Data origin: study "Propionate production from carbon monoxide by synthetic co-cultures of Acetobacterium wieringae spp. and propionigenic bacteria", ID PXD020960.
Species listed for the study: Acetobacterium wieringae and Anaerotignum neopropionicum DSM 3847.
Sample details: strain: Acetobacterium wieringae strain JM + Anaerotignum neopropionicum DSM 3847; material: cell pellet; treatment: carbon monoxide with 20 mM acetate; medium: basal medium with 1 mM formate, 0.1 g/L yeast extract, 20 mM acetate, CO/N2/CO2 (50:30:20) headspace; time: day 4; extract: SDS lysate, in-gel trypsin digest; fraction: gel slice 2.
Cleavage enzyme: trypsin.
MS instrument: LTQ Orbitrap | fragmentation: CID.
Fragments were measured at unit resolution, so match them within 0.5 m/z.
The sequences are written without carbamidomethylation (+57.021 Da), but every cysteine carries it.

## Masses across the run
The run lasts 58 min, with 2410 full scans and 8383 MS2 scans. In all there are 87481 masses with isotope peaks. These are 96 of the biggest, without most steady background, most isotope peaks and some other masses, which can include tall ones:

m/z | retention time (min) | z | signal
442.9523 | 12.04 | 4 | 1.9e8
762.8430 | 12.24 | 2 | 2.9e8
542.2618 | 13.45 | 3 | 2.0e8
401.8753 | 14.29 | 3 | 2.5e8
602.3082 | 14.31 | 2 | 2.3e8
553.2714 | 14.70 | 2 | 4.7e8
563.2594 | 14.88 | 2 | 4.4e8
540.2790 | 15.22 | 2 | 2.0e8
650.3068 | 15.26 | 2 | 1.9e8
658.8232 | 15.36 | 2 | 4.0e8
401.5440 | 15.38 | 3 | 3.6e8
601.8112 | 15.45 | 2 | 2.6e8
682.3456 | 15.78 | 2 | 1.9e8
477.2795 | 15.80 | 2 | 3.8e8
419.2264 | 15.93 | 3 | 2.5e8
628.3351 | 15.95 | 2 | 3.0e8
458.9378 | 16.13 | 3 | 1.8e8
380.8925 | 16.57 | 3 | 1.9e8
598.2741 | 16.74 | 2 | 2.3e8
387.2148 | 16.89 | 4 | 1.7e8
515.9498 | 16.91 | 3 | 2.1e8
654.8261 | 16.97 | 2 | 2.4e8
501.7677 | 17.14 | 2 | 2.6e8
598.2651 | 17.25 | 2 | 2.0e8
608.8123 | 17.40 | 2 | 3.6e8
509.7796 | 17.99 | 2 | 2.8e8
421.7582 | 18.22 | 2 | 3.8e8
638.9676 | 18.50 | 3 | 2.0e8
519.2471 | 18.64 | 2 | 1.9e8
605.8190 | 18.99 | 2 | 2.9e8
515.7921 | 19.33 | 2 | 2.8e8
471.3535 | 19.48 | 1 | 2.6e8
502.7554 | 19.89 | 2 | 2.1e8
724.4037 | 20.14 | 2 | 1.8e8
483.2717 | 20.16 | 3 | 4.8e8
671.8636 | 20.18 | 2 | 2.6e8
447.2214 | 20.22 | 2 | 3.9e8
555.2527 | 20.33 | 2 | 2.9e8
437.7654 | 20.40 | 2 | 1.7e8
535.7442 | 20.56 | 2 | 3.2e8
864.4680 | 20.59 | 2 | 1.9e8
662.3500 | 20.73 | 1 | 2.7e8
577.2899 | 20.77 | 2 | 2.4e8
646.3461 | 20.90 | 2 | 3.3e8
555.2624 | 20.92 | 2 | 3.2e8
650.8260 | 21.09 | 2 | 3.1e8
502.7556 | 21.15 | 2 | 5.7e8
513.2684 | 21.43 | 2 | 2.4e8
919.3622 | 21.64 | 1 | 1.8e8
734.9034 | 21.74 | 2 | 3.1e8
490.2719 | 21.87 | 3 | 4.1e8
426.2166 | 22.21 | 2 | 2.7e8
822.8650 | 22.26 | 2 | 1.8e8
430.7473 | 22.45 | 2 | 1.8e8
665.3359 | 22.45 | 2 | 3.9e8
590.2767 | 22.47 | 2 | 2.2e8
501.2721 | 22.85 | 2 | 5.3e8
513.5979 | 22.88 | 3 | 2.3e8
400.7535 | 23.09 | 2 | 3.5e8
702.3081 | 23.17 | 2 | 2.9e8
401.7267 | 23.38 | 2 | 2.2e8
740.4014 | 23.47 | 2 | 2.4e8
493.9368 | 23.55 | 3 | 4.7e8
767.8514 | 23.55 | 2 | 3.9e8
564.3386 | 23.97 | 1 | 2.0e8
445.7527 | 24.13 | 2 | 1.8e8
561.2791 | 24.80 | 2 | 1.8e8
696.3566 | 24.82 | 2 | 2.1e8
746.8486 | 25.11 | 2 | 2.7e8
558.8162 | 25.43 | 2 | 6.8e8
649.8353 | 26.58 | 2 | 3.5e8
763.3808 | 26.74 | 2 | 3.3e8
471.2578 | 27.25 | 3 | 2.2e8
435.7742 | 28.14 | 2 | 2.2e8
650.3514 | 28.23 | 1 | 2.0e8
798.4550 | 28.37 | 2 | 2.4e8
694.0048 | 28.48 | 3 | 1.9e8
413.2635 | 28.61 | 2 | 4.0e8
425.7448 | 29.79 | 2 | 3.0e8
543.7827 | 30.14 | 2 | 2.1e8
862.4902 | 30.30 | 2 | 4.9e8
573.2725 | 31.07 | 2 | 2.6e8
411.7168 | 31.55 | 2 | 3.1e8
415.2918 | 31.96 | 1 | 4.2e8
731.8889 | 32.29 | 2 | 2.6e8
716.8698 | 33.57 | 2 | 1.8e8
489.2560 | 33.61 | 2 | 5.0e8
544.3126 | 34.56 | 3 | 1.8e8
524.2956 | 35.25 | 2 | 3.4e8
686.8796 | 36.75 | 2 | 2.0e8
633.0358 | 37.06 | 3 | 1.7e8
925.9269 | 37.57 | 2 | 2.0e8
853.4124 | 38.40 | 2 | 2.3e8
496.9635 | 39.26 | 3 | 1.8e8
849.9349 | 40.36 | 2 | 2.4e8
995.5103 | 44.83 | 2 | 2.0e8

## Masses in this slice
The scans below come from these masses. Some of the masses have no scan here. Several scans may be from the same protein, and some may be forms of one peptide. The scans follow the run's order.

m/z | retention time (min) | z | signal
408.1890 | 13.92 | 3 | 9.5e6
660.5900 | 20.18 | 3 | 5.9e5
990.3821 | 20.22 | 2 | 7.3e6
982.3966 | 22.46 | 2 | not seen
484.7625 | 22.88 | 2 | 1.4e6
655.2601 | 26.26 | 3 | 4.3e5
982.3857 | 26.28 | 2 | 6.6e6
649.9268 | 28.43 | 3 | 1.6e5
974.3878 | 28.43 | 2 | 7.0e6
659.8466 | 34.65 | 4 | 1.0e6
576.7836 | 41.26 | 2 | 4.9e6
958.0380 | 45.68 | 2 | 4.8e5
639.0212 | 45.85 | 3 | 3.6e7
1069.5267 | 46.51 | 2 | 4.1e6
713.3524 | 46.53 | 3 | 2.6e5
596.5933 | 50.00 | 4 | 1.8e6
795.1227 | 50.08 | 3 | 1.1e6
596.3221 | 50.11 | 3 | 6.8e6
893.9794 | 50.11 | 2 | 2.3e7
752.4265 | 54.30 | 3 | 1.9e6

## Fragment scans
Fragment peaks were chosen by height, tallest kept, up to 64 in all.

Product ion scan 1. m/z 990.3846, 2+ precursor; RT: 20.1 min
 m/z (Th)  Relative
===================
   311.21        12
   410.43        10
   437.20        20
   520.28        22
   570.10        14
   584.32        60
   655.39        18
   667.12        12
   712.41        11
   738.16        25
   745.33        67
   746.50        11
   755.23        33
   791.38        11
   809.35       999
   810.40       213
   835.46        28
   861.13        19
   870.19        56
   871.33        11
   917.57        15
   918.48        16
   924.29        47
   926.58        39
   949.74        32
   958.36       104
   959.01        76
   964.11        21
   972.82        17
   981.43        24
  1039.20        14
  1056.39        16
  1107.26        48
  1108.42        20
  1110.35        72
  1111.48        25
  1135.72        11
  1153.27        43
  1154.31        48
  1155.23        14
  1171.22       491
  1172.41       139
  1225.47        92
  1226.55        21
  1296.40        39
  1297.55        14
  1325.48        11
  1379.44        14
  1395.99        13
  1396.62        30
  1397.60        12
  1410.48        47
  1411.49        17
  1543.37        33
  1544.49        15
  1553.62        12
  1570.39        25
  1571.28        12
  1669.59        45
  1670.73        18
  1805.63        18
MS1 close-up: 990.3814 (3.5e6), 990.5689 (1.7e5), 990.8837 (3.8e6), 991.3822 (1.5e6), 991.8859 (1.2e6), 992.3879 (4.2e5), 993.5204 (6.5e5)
Matched peaks: 584.32: y4, 809.35: y7 +PGA, 924.29: y8 +D, 1110.35: y10 +EG, 1225.47: y11 +D, 1296.40: y12 +A, 1410.48: y13 +N, 1570.39: y14 +C, 1669.59: y15 +V, 835.46: y15^2, 570.10: b4, 755.23: b6 +NA, 870.19: b7 +D, 1171.22: b10 +EGD, 1396.62: b13 +PGA, 1543.37: b14 +F, 667.12: b5-17, 738.16: b6-17, 1153.27: b10-18, 1154.31: b10-17, 810.40: y7 M+1, 871.33: b7 M+1, 1111.48: y10 M+1, 1155.23: b10-17 M+1, 1172.41: b10 M+1, 1226.55: y11 M+1, 1297.55: y12 M+1, 1397.60: b13 M+1, 1411.49: y13 M+1, 1544.49: b14 M+1, 1571.28: y14 M+1, 1670.73: y15 M+1
Match: YM[+15.9949]VCNADEGDPGAFM[+15.9949]DR (0.99)
Protein: NADH-quinone oxidoreductase subunit NuoF (FXB42_01830, A0A5D0WX77)

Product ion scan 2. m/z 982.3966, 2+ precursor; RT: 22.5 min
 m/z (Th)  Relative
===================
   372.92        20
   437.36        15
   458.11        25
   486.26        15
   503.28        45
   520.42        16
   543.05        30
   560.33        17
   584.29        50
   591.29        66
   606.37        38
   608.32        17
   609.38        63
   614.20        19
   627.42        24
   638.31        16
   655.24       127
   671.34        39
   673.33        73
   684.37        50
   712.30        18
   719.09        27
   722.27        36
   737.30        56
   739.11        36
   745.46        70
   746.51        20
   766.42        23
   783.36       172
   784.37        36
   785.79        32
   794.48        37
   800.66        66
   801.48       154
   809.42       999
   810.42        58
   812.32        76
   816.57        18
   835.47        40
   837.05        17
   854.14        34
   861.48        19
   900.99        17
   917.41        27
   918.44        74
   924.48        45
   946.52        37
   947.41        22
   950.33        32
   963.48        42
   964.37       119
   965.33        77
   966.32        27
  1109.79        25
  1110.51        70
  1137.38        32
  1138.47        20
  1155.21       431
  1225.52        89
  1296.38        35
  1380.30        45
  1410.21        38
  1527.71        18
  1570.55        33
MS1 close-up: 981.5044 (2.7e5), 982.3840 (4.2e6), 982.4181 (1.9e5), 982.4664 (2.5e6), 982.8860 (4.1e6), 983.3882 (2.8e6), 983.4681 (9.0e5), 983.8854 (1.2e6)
Relative to scan 1, this peptide measures about 15.98 Da lighter. Recurring here: that scan's y4, y7, y8, y10, y11, y14 and y15^2. Moved by the same mass: that scan's b14 to 1527.71.
Matched peaks: 584.29: y4, 655.24: y5 +A, 712.30: y6 +G, 809.42: y7 +P, 924.48: y8 +D, 1110.51: y10 +EG, 1225.52: y11 +D, 1570.55: y14 +CNA, 785.79: y14^2, 835.47: y15^2 +V, 1527.71: b14, 638.31: y5-17, 963.48: y9-18, 964.37: y9-17, 722.27: b6-17, 1137.38: b10-18, 810.42: y7 M+1
Match: YMVCNADEGDPGAFM[+15.9949]DR (0.90)
Protein: NADH-quinone oxidoreductase subunit NuoF (FXB42_01830, A0A5D0WX77)

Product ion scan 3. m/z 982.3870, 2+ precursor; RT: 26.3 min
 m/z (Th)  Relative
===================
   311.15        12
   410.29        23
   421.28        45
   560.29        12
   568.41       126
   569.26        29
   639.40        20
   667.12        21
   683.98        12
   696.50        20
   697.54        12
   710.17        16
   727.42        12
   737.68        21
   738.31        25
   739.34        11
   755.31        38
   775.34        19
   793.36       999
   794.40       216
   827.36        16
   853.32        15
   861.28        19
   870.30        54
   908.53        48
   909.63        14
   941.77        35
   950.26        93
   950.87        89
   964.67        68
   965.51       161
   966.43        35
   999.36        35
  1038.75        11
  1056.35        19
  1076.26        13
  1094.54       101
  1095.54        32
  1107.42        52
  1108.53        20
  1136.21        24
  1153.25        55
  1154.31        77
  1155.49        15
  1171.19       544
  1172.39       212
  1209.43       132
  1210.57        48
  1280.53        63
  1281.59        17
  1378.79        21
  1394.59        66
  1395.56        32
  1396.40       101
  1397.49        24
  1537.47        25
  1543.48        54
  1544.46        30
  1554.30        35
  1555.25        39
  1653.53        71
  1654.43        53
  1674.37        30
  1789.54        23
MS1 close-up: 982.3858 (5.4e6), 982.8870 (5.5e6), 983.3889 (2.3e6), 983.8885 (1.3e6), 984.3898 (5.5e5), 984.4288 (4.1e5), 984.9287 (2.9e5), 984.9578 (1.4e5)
Relative to scan 1, this peptide measures about 16.00 Da lighter. Recurring here: scan 1's b6, b7, b10, b13 and b14. Moved by the same mass: that scan's y4 to 568.41, y7 to 793.36, y8 to 908.53, y10 to 1094.54, y11 to 1209.43.
Matched peaks: 421.28: y3 +MDR, 568.41: y4 +F, 639.40: y5 +A, 696.50: y6 +G, 793.36: y7 +P, 908.53: y8 +D, 965.51: y9 +G, 1094.54: y10 +E, 1209.43: y11 +D, 1280.53: y12 +A, 1394.59: y13 +N, 1653.53: y15 +VC, 311.15: b2 +YM[+15.9949], 410.29: b3 +V, 755.31: b6 +CNA, 870.30: b7 +D, 999.36: b8 +E, 1056.35: b9 +G, 1171.19: b10 +D, 1396.40: b13 +PGA, 1543.48: b14 +F, 1789.54: b16 +MD, 1537.47: y14-17, 667.12: b5-17, 738.31: b6-17, 853.32: b7-17, 1153.25: b10-18, 1154.31: b10-17, 569.26: y4 M+1, 697.54: y6 M+1, 739.34: b6-17 M+1, 794.40: y7 M+1, 909.63: y8 M+1, 966.43: y9 M+1, 1095.54: y10 M+1, 1155.49: b10-17 M+1, 1210.57: y11 M+1, 1281.59: y12 M+1, 1395.56: y13 M+1, 1397.49: b13 M+1, 1544.46: b14 M+1, 1654.43: y15 M+1
Match: YM[+15.9949]VCNADEGDPGAFMDR (0.99)
Protein: NADH-quinone oxidoreductase subunit NuoF (FXB42_01830, A0A5D0WX77)

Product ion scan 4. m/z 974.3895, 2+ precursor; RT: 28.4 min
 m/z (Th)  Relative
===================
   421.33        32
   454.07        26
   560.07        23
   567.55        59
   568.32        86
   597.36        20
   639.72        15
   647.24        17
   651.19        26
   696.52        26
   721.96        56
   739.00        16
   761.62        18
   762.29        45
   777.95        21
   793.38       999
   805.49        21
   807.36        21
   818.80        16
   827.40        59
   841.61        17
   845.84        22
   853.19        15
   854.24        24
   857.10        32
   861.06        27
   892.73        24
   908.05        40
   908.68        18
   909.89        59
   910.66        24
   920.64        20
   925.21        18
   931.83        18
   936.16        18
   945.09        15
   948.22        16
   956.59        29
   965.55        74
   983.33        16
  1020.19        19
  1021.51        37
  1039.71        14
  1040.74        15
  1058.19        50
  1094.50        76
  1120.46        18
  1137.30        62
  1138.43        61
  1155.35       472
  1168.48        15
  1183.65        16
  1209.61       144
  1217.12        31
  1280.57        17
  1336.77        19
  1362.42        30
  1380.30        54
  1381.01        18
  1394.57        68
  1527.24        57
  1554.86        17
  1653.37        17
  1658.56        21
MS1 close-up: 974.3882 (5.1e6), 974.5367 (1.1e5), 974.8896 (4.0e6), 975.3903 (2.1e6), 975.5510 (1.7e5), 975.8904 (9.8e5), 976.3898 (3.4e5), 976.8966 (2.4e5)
Relative to scan 3, the neutral mass is about 15.99 Da lighter. The peaks in common include that scan's y3, y4, y6, y7, y10, y11 and y13. Shifted by that mass: scan 3's b7 to 854.24, b10 to 1155.35.
Matched peaks: 421.33: y3 +MDR, 568.32: y4 +F, 696.52: y6 +GA, 793.38: y7 +P, 1094.50: y10 +EGD, 1209.61: y11 +D, 1394.57: y13 +NA, 777.95: y14^2 +C, 827.40: y15^2 +V, 854.24: b7, 1155.35: b10 +EGD, 1658.56: b15, 651.19: b5-17, 1137.30: b10-18, 1362.42: b13-18
Match: YMVCNADEGDPGAFMDR (0.99)
Protein: NADH-quinone oxidoreductase subunit NuoF (FXB42_01830, A0A5D0WX77)

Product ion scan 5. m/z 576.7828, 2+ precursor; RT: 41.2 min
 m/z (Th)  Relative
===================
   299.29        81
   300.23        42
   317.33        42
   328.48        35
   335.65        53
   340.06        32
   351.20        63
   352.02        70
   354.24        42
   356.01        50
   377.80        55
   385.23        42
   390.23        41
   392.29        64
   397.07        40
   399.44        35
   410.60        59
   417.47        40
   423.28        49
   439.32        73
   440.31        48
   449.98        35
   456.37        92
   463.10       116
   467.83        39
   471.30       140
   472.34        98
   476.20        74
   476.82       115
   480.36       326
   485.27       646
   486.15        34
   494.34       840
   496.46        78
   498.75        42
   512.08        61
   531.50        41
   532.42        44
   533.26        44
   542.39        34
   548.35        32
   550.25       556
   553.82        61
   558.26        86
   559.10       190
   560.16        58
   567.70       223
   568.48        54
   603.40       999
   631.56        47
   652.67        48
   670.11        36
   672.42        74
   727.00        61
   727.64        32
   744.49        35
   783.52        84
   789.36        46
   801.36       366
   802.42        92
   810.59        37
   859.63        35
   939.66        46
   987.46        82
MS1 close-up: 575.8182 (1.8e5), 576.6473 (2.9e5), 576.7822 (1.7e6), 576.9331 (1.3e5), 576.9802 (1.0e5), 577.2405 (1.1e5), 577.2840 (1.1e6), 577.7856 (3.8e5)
Matched peaks: 352.02: y2 +WF, 550.25: y4 +PT, 456.37: b6, 603.40: b7 +F, 801.36: b9 +PT, 987.46: b10 +W, 494.34: b10^2, 783.52: b9-18, 567.70: precursor-18^2, 802.42: b9 M+1
Match: GRGGAGFPTWF (0.99)
Protein: NADH-quinone oxidoreductase subunit NuoF (FXB42_01830, A0A5D0WX77)

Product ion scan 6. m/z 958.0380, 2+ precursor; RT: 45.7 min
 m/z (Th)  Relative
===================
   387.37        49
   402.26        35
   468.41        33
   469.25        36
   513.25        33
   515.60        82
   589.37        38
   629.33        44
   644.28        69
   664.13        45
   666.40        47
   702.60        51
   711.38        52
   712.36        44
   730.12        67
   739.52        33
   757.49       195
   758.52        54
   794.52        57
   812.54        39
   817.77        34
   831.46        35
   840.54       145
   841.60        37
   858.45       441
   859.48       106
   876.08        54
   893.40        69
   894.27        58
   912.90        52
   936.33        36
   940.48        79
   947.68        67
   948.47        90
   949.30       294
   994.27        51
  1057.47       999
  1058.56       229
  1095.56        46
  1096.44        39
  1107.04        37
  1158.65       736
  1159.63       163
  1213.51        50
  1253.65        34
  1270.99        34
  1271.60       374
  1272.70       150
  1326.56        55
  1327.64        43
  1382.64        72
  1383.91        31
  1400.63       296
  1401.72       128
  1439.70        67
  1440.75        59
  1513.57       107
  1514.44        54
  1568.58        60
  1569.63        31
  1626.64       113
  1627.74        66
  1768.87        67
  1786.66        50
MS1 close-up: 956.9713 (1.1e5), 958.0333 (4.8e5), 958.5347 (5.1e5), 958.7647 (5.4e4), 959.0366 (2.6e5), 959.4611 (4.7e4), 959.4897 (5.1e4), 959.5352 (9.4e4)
Matched peaks: 589.37: y5, 831.46: y7 +EI, 1057.47: y9 +PE, 1158.65: y10 +T, 1271.60: y11 +L, 1400.63: y12 +E, 1513.57: y13 +L, 402.26: b3 +KCL, 644.28: b5 +LE, 858.45: b7 +LT, 1213.51: b10 +PEE, 1326.56: b11 +I, 1439.70: b12 +I, 1253.65: y11-18, 1382.64: y12-18, 840.54: b7-18, 757.49: b6 or y13^2, 841.60: b7-18 M+1, 859.48: b7 M+1, 1058.56: y9 M+1, 1159.63: y10 M+1, 1272.70: y11 M+1, 1327.64: b11 M+1, 1401.72: y12 M+1, 1440.75: b12 M+1, 1514.44: y13 M+1
Match: KCLLELTPEEIIETVK (0.90)
Protein: NADH-quinone oxidoreductase subunit NuoF (FXB42_01830, A0A5D0WX77)

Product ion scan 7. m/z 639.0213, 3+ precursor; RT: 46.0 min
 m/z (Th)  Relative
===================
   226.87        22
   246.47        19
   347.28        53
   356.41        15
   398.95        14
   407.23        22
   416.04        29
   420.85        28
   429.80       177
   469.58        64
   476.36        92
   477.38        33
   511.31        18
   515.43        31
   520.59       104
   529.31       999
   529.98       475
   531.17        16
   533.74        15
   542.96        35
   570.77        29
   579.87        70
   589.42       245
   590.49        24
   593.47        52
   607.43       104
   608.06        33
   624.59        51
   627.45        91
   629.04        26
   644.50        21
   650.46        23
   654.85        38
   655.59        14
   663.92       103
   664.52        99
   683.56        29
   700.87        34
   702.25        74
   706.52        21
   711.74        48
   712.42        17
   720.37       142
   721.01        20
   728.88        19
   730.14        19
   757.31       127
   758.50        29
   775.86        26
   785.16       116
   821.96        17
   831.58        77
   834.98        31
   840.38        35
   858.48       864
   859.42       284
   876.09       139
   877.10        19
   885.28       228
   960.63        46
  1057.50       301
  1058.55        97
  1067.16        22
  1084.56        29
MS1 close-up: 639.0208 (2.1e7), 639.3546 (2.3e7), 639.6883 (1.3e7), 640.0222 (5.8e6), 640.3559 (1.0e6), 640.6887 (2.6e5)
Same neutral mass as scan 6, at another charge and at about the same time. Shared peaks include scan 6's b5, b7, y5, y7 and y9.
Matched peaks: 347.28: y3 +TVK, 476.36: y4 +E, 589.42: y5 +I, 831.58: y7 +EI, 960.63: y8 +E, 1057.50: y9 +P, 529.31: y9^2, 579.87: y10^2 +T, 700.87: y12^2 +EL, 515.43: b4, 644.50: b5 +E, 858.48: b7 +LT, 429.80: b7^2, 1084.56: b9 +PE, 542.96: b9^2, 607.43: b10^2 +E, 663.92: b11^2 +I, 720.37: b12^2 +I, 785.16: b13^2 +E, 520.59: y9-18^2, 876.09: b15-18^2, 627.45: y11-18^2 or b5-17, 757.31: b6 or y13^2, 885.28: b15^2 or y15-18^2, 477.38: y4 M+1, 590.49: y5 M+1, 859.42: b7 M+1, 1058.55: y9 M+1
Match: KCLLELTPEEIIETVK (0.99)
Protein: NADH-quinone oxidoreductase subunit NuoF (FXB42_01830, A0A5D0WX77)

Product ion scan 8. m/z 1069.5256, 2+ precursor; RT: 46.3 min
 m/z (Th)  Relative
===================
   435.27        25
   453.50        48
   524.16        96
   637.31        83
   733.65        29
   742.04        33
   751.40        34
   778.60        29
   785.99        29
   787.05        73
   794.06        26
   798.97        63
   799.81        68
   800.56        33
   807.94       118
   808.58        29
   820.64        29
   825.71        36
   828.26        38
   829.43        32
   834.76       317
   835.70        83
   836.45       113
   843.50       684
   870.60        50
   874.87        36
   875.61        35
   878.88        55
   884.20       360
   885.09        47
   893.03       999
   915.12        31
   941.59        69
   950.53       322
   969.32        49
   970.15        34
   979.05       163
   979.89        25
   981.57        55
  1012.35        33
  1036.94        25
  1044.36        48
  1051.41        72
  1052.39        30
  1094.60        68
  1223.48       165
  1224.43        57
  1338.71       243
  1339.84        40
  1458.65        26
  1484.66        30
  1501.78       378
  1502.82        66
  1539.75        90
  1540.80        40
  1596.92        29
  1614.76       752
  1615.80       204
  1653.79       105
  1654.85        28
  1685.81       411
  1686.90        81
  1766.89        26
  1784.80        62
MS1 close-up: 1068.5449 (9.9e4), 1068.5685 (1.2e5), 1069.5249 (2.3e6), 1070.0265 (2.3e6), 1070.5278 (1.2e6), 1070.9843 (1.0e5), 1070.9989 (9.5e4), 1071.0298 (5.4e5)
Matched peaks: 524.16: y5, 637.31: y6 +L, 1044.36: y9 +EDY, 1539.75: y13, 1653.79: y14 +N, 884.20: y15^2 +I, 981.57: b9, 1094.60: b10 +I, 1223.48: b11 +E, 1338.71: b12 +D, 1501.78: b13 +Y, 1614.76: b14 +L, 807.94: b14^2, 1685.81: b15 +A, 843.50: b15^2, 1784.80: b16 +V, 893.03: b16^2, 950.53: b17^2 +D, 979.05: b18^2 +G, 435.27: y4-18, 1484.66: b13-17, 1596.92: b14-18, 1224.43: b11 M+1, 1339.84: b12 M+1, 1502.82: b13 M+1, 1540.80: y13 M+1, 1615.80: b14 M+1, 1654.85: y14 M+1, 1686.90: b15 M+1
Match: NSGLINPERIEDYLAVDGY (0.99)
Protein: NADH-quinone oxidoreductase subunit NuoF (FXB42_01830, A0A5D0WX77)

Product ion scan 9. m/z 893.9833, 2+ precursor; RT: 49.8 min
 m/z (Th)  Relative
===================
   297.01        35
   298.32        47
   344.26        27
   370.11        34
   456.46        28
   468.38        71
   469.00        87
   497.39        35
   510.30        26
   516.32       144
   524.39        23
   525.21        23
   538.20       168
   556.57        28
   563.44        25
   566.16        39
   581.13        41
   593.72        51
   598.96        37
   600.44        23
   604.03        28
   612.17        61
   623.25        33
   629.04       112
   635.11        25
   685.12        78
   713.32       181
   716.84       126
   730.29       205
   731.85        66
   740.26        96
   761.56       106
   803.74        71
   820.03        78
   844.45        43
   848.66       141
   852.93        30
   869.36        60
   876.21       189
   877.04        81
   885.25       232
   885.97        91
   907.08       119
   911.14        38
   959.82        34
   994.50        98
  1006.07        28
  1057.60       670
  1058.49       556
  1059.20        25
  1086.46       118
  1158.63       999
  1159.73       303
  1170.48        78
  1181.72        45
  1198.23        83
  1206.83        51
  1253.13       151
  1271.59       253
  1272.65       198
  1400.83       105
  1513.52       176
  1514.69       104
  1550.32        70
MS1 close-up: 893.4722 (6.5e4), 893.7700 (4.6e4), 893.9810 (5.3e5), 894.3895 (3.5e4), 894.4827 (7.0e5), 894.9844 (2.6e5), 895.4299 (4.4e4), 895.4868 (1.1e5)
Against scan 7, this peptide measures about 128.09 Da lighter. Recurring here: scan 7's y9. Moved by the same mass: scan 7's b5 to 516.32 (b4 here), b7 to 730.29 (b6 here).
Matched peaks: 1057.60: y9, 1158.63: y10 +T, 1271.59: y11 +L, 1400.83: y12 +E, 516.32: b4, 629.04: b5 +L, 730.29: b6 +T, 713.32: b6-17, 1170.48: a10, 885.25: precursor-18^2, 1058.49: y9 M+1, 1159.73: y10 M+1, 1272.65: y11 M+1
Match: CLLELTPEEIIETVK (0.90)
Protein: NADH-quinone oxidoreductase subunit NuoF (FXB42_01830, A0A5D0WX77)

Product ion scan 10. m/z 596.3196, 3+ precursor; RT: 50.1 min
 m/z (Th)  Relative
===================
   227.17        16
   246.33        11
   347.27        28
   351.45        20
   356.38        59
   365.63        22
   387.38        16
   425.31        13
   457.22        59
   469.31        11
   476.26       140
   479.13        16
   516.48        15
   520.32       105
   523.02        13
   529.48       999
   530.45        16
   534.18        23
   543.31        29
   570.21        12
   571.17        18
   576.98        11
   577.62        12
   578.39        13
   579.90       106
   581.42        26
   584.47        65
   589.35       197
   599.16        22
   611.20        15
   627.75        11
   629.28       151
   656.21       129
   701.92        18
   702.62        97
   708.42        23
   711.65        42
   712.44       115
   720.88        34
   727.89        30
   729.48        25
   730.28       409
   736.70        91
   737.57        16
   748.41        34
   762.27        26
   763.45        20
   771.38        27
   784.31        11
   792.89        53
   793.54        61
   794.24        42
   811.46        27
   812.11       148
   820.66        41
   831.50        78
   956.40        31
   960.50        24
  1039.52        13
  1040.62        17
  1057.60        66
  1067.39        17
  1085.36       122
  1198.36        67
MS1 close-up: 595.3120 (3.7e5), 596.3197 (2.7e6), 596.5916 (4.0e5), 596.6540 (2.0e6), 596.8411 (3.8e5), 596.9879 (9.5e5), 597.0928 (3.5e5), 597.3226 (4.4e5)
Same neutral mass as scan 9, at another charge and at about the same time. The peaks in common include that scan's b5, b6 and y9.
Matched peaks: 347.27: y3 +TVK, 476.26: y4 +E, 589.35: y5 +I, 702.62: y6 +I, 831.50: y7 +E, 960.50: y8 +E, 1057.60: y9 +P, 529.48: y9^2, 579.90: y10^2 +T, 629.28: b5, 730.28: b6 +T, 956.40: b8 +PE, 1085.36: b9 +E, 543.31: b9^2, 656.21: b11^2 +II, 720.88: b12^2 +E, 771.38: b13^2 +T, 520.32: y9-18^2, 748.41: y13-18^2, 812.11: b14-18^2
Match: CLLELTPEEIIETVK (0.99)
Protein: NADH-quinone oxidoreductase subunit NuoF (FXB42_01830, A0A5D0WX77)

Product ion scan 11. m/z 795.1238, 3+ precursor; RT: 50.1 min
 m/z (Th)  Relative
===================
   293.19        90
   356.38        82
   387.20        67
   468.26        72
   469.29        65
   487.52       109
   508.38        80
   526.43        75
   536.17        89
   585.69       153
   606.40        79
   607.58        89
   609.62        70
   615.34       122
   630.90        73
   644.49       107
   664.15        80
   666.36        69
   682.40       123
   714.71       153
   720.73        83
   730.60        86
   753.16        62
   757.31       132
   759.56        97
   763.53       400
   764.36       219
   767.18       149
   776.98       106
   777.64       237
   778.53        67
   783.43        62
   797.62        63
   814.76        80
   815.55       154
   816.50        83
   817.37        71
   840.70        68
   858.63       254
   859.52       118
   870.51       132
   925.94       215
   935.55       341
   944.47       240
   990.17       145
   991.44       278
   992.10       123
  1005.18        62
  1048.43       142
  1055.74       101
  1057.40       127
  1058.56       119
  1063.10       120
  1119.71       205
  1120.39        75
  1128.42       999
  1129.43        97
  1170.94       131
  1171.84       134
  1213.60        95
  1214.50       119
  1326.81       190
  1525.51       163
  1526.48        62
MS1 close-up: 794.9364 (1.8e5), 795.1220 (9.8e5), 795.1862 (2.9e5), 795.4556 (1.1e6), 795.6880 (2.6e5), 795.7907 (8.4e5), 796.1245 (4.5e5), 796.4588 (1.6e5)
Compared with scan 6, this peptide measures about 468.29 Da heavier. Shared peaks include scan 6's b5, b7, b10 and b11.
Matched peaks: 487.52: y5, 615.34: y6 +K, 815.55: y8 +TV, 944.47: y9 +E, 1170.94: y11 +II, 763.53: y14^2 +PEE, 870.51: y16^2 +LT, 991.44: y18^2 +LE, 1048.43: y19^2 +L, 1128.42: y20^2 +C, 644.49: b5, 757.31: b6 +L, 858.63: b7 +T, 1213.60: b10 +PEE, 607.58: b10^2, 1326.81: b11 +I, 664.15: b11^2, 720.73: b12^2 +I, 666.36: b17^3, 797.62: y8-18, 714.71: y7 or y13^2, 816.50: y8 M+1, 859.52: b7 M+1
Match: KCLLELTPEEIIETVKVAGLK (0.99)
Protein: NADH-quinone oxidoreductase subunit NuoF (FXB42_01830, A0A5D0WX77)

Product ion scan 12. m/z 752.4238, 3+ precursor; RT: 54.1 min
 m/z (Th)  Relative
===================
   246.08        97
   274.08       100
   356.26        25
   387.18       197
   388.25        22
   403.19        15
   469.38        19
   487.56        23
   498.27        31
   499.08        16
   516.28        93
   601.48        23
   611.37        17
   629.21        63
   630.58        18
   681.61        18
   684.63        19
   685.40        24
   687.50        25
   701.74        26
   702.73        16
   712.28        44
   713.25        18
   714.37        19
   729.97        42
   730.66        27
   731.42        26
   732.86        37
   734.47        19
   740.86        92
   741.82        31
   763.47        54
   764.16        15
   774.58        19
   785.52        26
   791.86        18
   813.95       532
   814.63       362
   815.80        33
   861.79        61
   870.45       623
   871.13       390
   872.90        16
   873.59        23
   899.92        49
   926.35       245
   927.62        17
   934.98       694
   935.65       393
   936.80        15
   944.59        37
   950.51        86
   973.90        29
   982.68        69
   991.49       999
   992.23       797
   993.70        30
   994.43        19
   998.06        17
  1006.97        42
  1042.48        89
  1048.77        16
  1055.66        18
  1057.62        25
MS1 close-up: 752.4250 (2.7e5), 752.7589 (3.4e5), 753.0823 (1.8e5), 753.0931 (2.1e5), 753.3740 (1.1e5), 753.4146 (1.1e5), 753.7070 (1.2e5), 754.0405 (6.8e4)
Compared with scan 11, the neutral mass is about 128.10 Da lighter. Shared peaks include that scan's y9, y14^2, y16^2 and y18^2. Shifted by that mass: scan 11's b5 to 516.28 (b4 here), b6 to 629.21 (b5 here).
Matched peaks: 944.59: y9, 1057.62: y10 +I, 763.47: y14^2, 813.95: y15^2 +T, 870.45: y16^2 +L, 991.49: y18^2 +LE, 274.08: b2 +CL, 387.18: b3 +L, 516.28: b4 +E, 629.21: b5 +L, 498.27: b4-18, 246.08: a2, 934.98: y17^2 or b16^2
Match: CLLELTPEEIIETVKVAGLK (0.99)
Protein: NADH-quinone oxidoreductase subunit NuoF (FXB42_01830, A0A5D0WX77)

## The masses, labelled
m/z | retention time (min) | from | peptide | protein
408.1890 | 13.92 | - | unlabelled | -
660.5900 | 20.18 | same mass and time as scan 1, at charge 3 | YM[+15.9949]VCNADEGDPGAFM[+15.9949]DR | NADH-quinone oxidoreductase subunit NuoF (A0A5D0WX77)
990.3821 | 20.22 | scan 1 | YM[+15.9949]VCNADEGDPGAFM[+15.9949]DR | NADH-quinone oxidoreductase subunit NuoF (A0A5D0WX77)
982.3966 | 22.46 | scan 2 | YMVCNADEGDPGAFM[+15.9949]DR | NADH-quinone oxidoreductase subunit NuoF (A0A5D0WX77)
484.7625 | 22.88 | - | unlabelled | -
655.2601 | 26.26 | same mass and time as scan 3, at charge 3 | YM[+15.9949]VCNADEGDPGAFMDR | NADH-quinone oxidoreductase subunit NuoF (A0A5D0WX77)
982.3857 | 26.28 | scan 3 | YM[+15.9949]VCNADEGDPGAFMDR | NADH-quinone oxidoreductase subunit NuoF (A0A5D0WX77)
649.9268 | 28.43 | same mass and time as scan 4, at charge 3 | YMVCNADEGDPGAFMDR | NADH-quinone oxidoreductase subunit NuoF (A0A5D0WX77)
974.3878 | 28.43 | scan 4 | YMVCNADEGDPGAFMDR | NADH-quinone oxidoreductase subunit NuoF (A0A5D0WX77)
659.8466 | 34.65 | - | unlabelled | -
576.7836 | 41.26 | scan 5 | GRGGAGFPTWF | NADH-quinone oxidoreductase subunit NuoF (A0A5D0WX77)
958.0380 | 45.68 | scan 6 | KCLLELTPEEIIETVK | NADH-quinone oxidoreductase subunit NuoF (A0A5D0WX77)
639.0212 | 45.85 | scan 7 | KCLLELTPEEIIETVK | NADH-quinone oxidoreductase subunit NuoF (A0A5D0WX77)
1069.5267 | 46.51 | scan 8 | NSGLINPERIEDYLAVDGY | NADH-quinone oxidoreductase subunit NuoF (A0A5D0WX77)
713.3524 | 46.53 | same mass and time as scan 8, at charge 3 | NSGLINPERIEDYLAVDGY | NADH-quinone oxidoreductase subunit NuoF (A0A5D0WX77)
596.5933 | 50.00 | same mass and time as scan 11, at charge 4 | KCLLELTPEEIIETVKVAGLK | NADH-quinone oxidoreductase subunit NuoF (A0A5D0WX77)
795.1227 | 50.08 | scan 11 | KCLLELTPEEIIETVKVAGLK | NADH-quinone oxidoreductase subunit NuoF (A0A5D0WX77)
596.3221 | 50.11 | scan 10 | CLLELTPEEIIETVK | NADH-quinone oxidoreductase subunit NuoF (A0A5D0WX77)
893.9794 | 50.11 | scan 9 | CLLELTPEEIIETVK | NADH-quinone oxidoreductase subunit NuoF (A0A5D0WX77)
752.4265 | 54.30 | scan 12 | CLLELTPEEIIETVKVAGLK | NADH-quinone oxidoreductase subunit NuoF (A0A5D0WX77)

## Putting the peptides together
- Scans 1, 2, 3, 4, 5, 6, 7, 8, 9, 10, 11 and 12: 7 peptides of NADH-quinone oxidoreductase subunit NuoF (FXB42_01830, A0A5D0WX77). These scans cover residues 108-126, 131-162 and 176-192 of its 583 residues.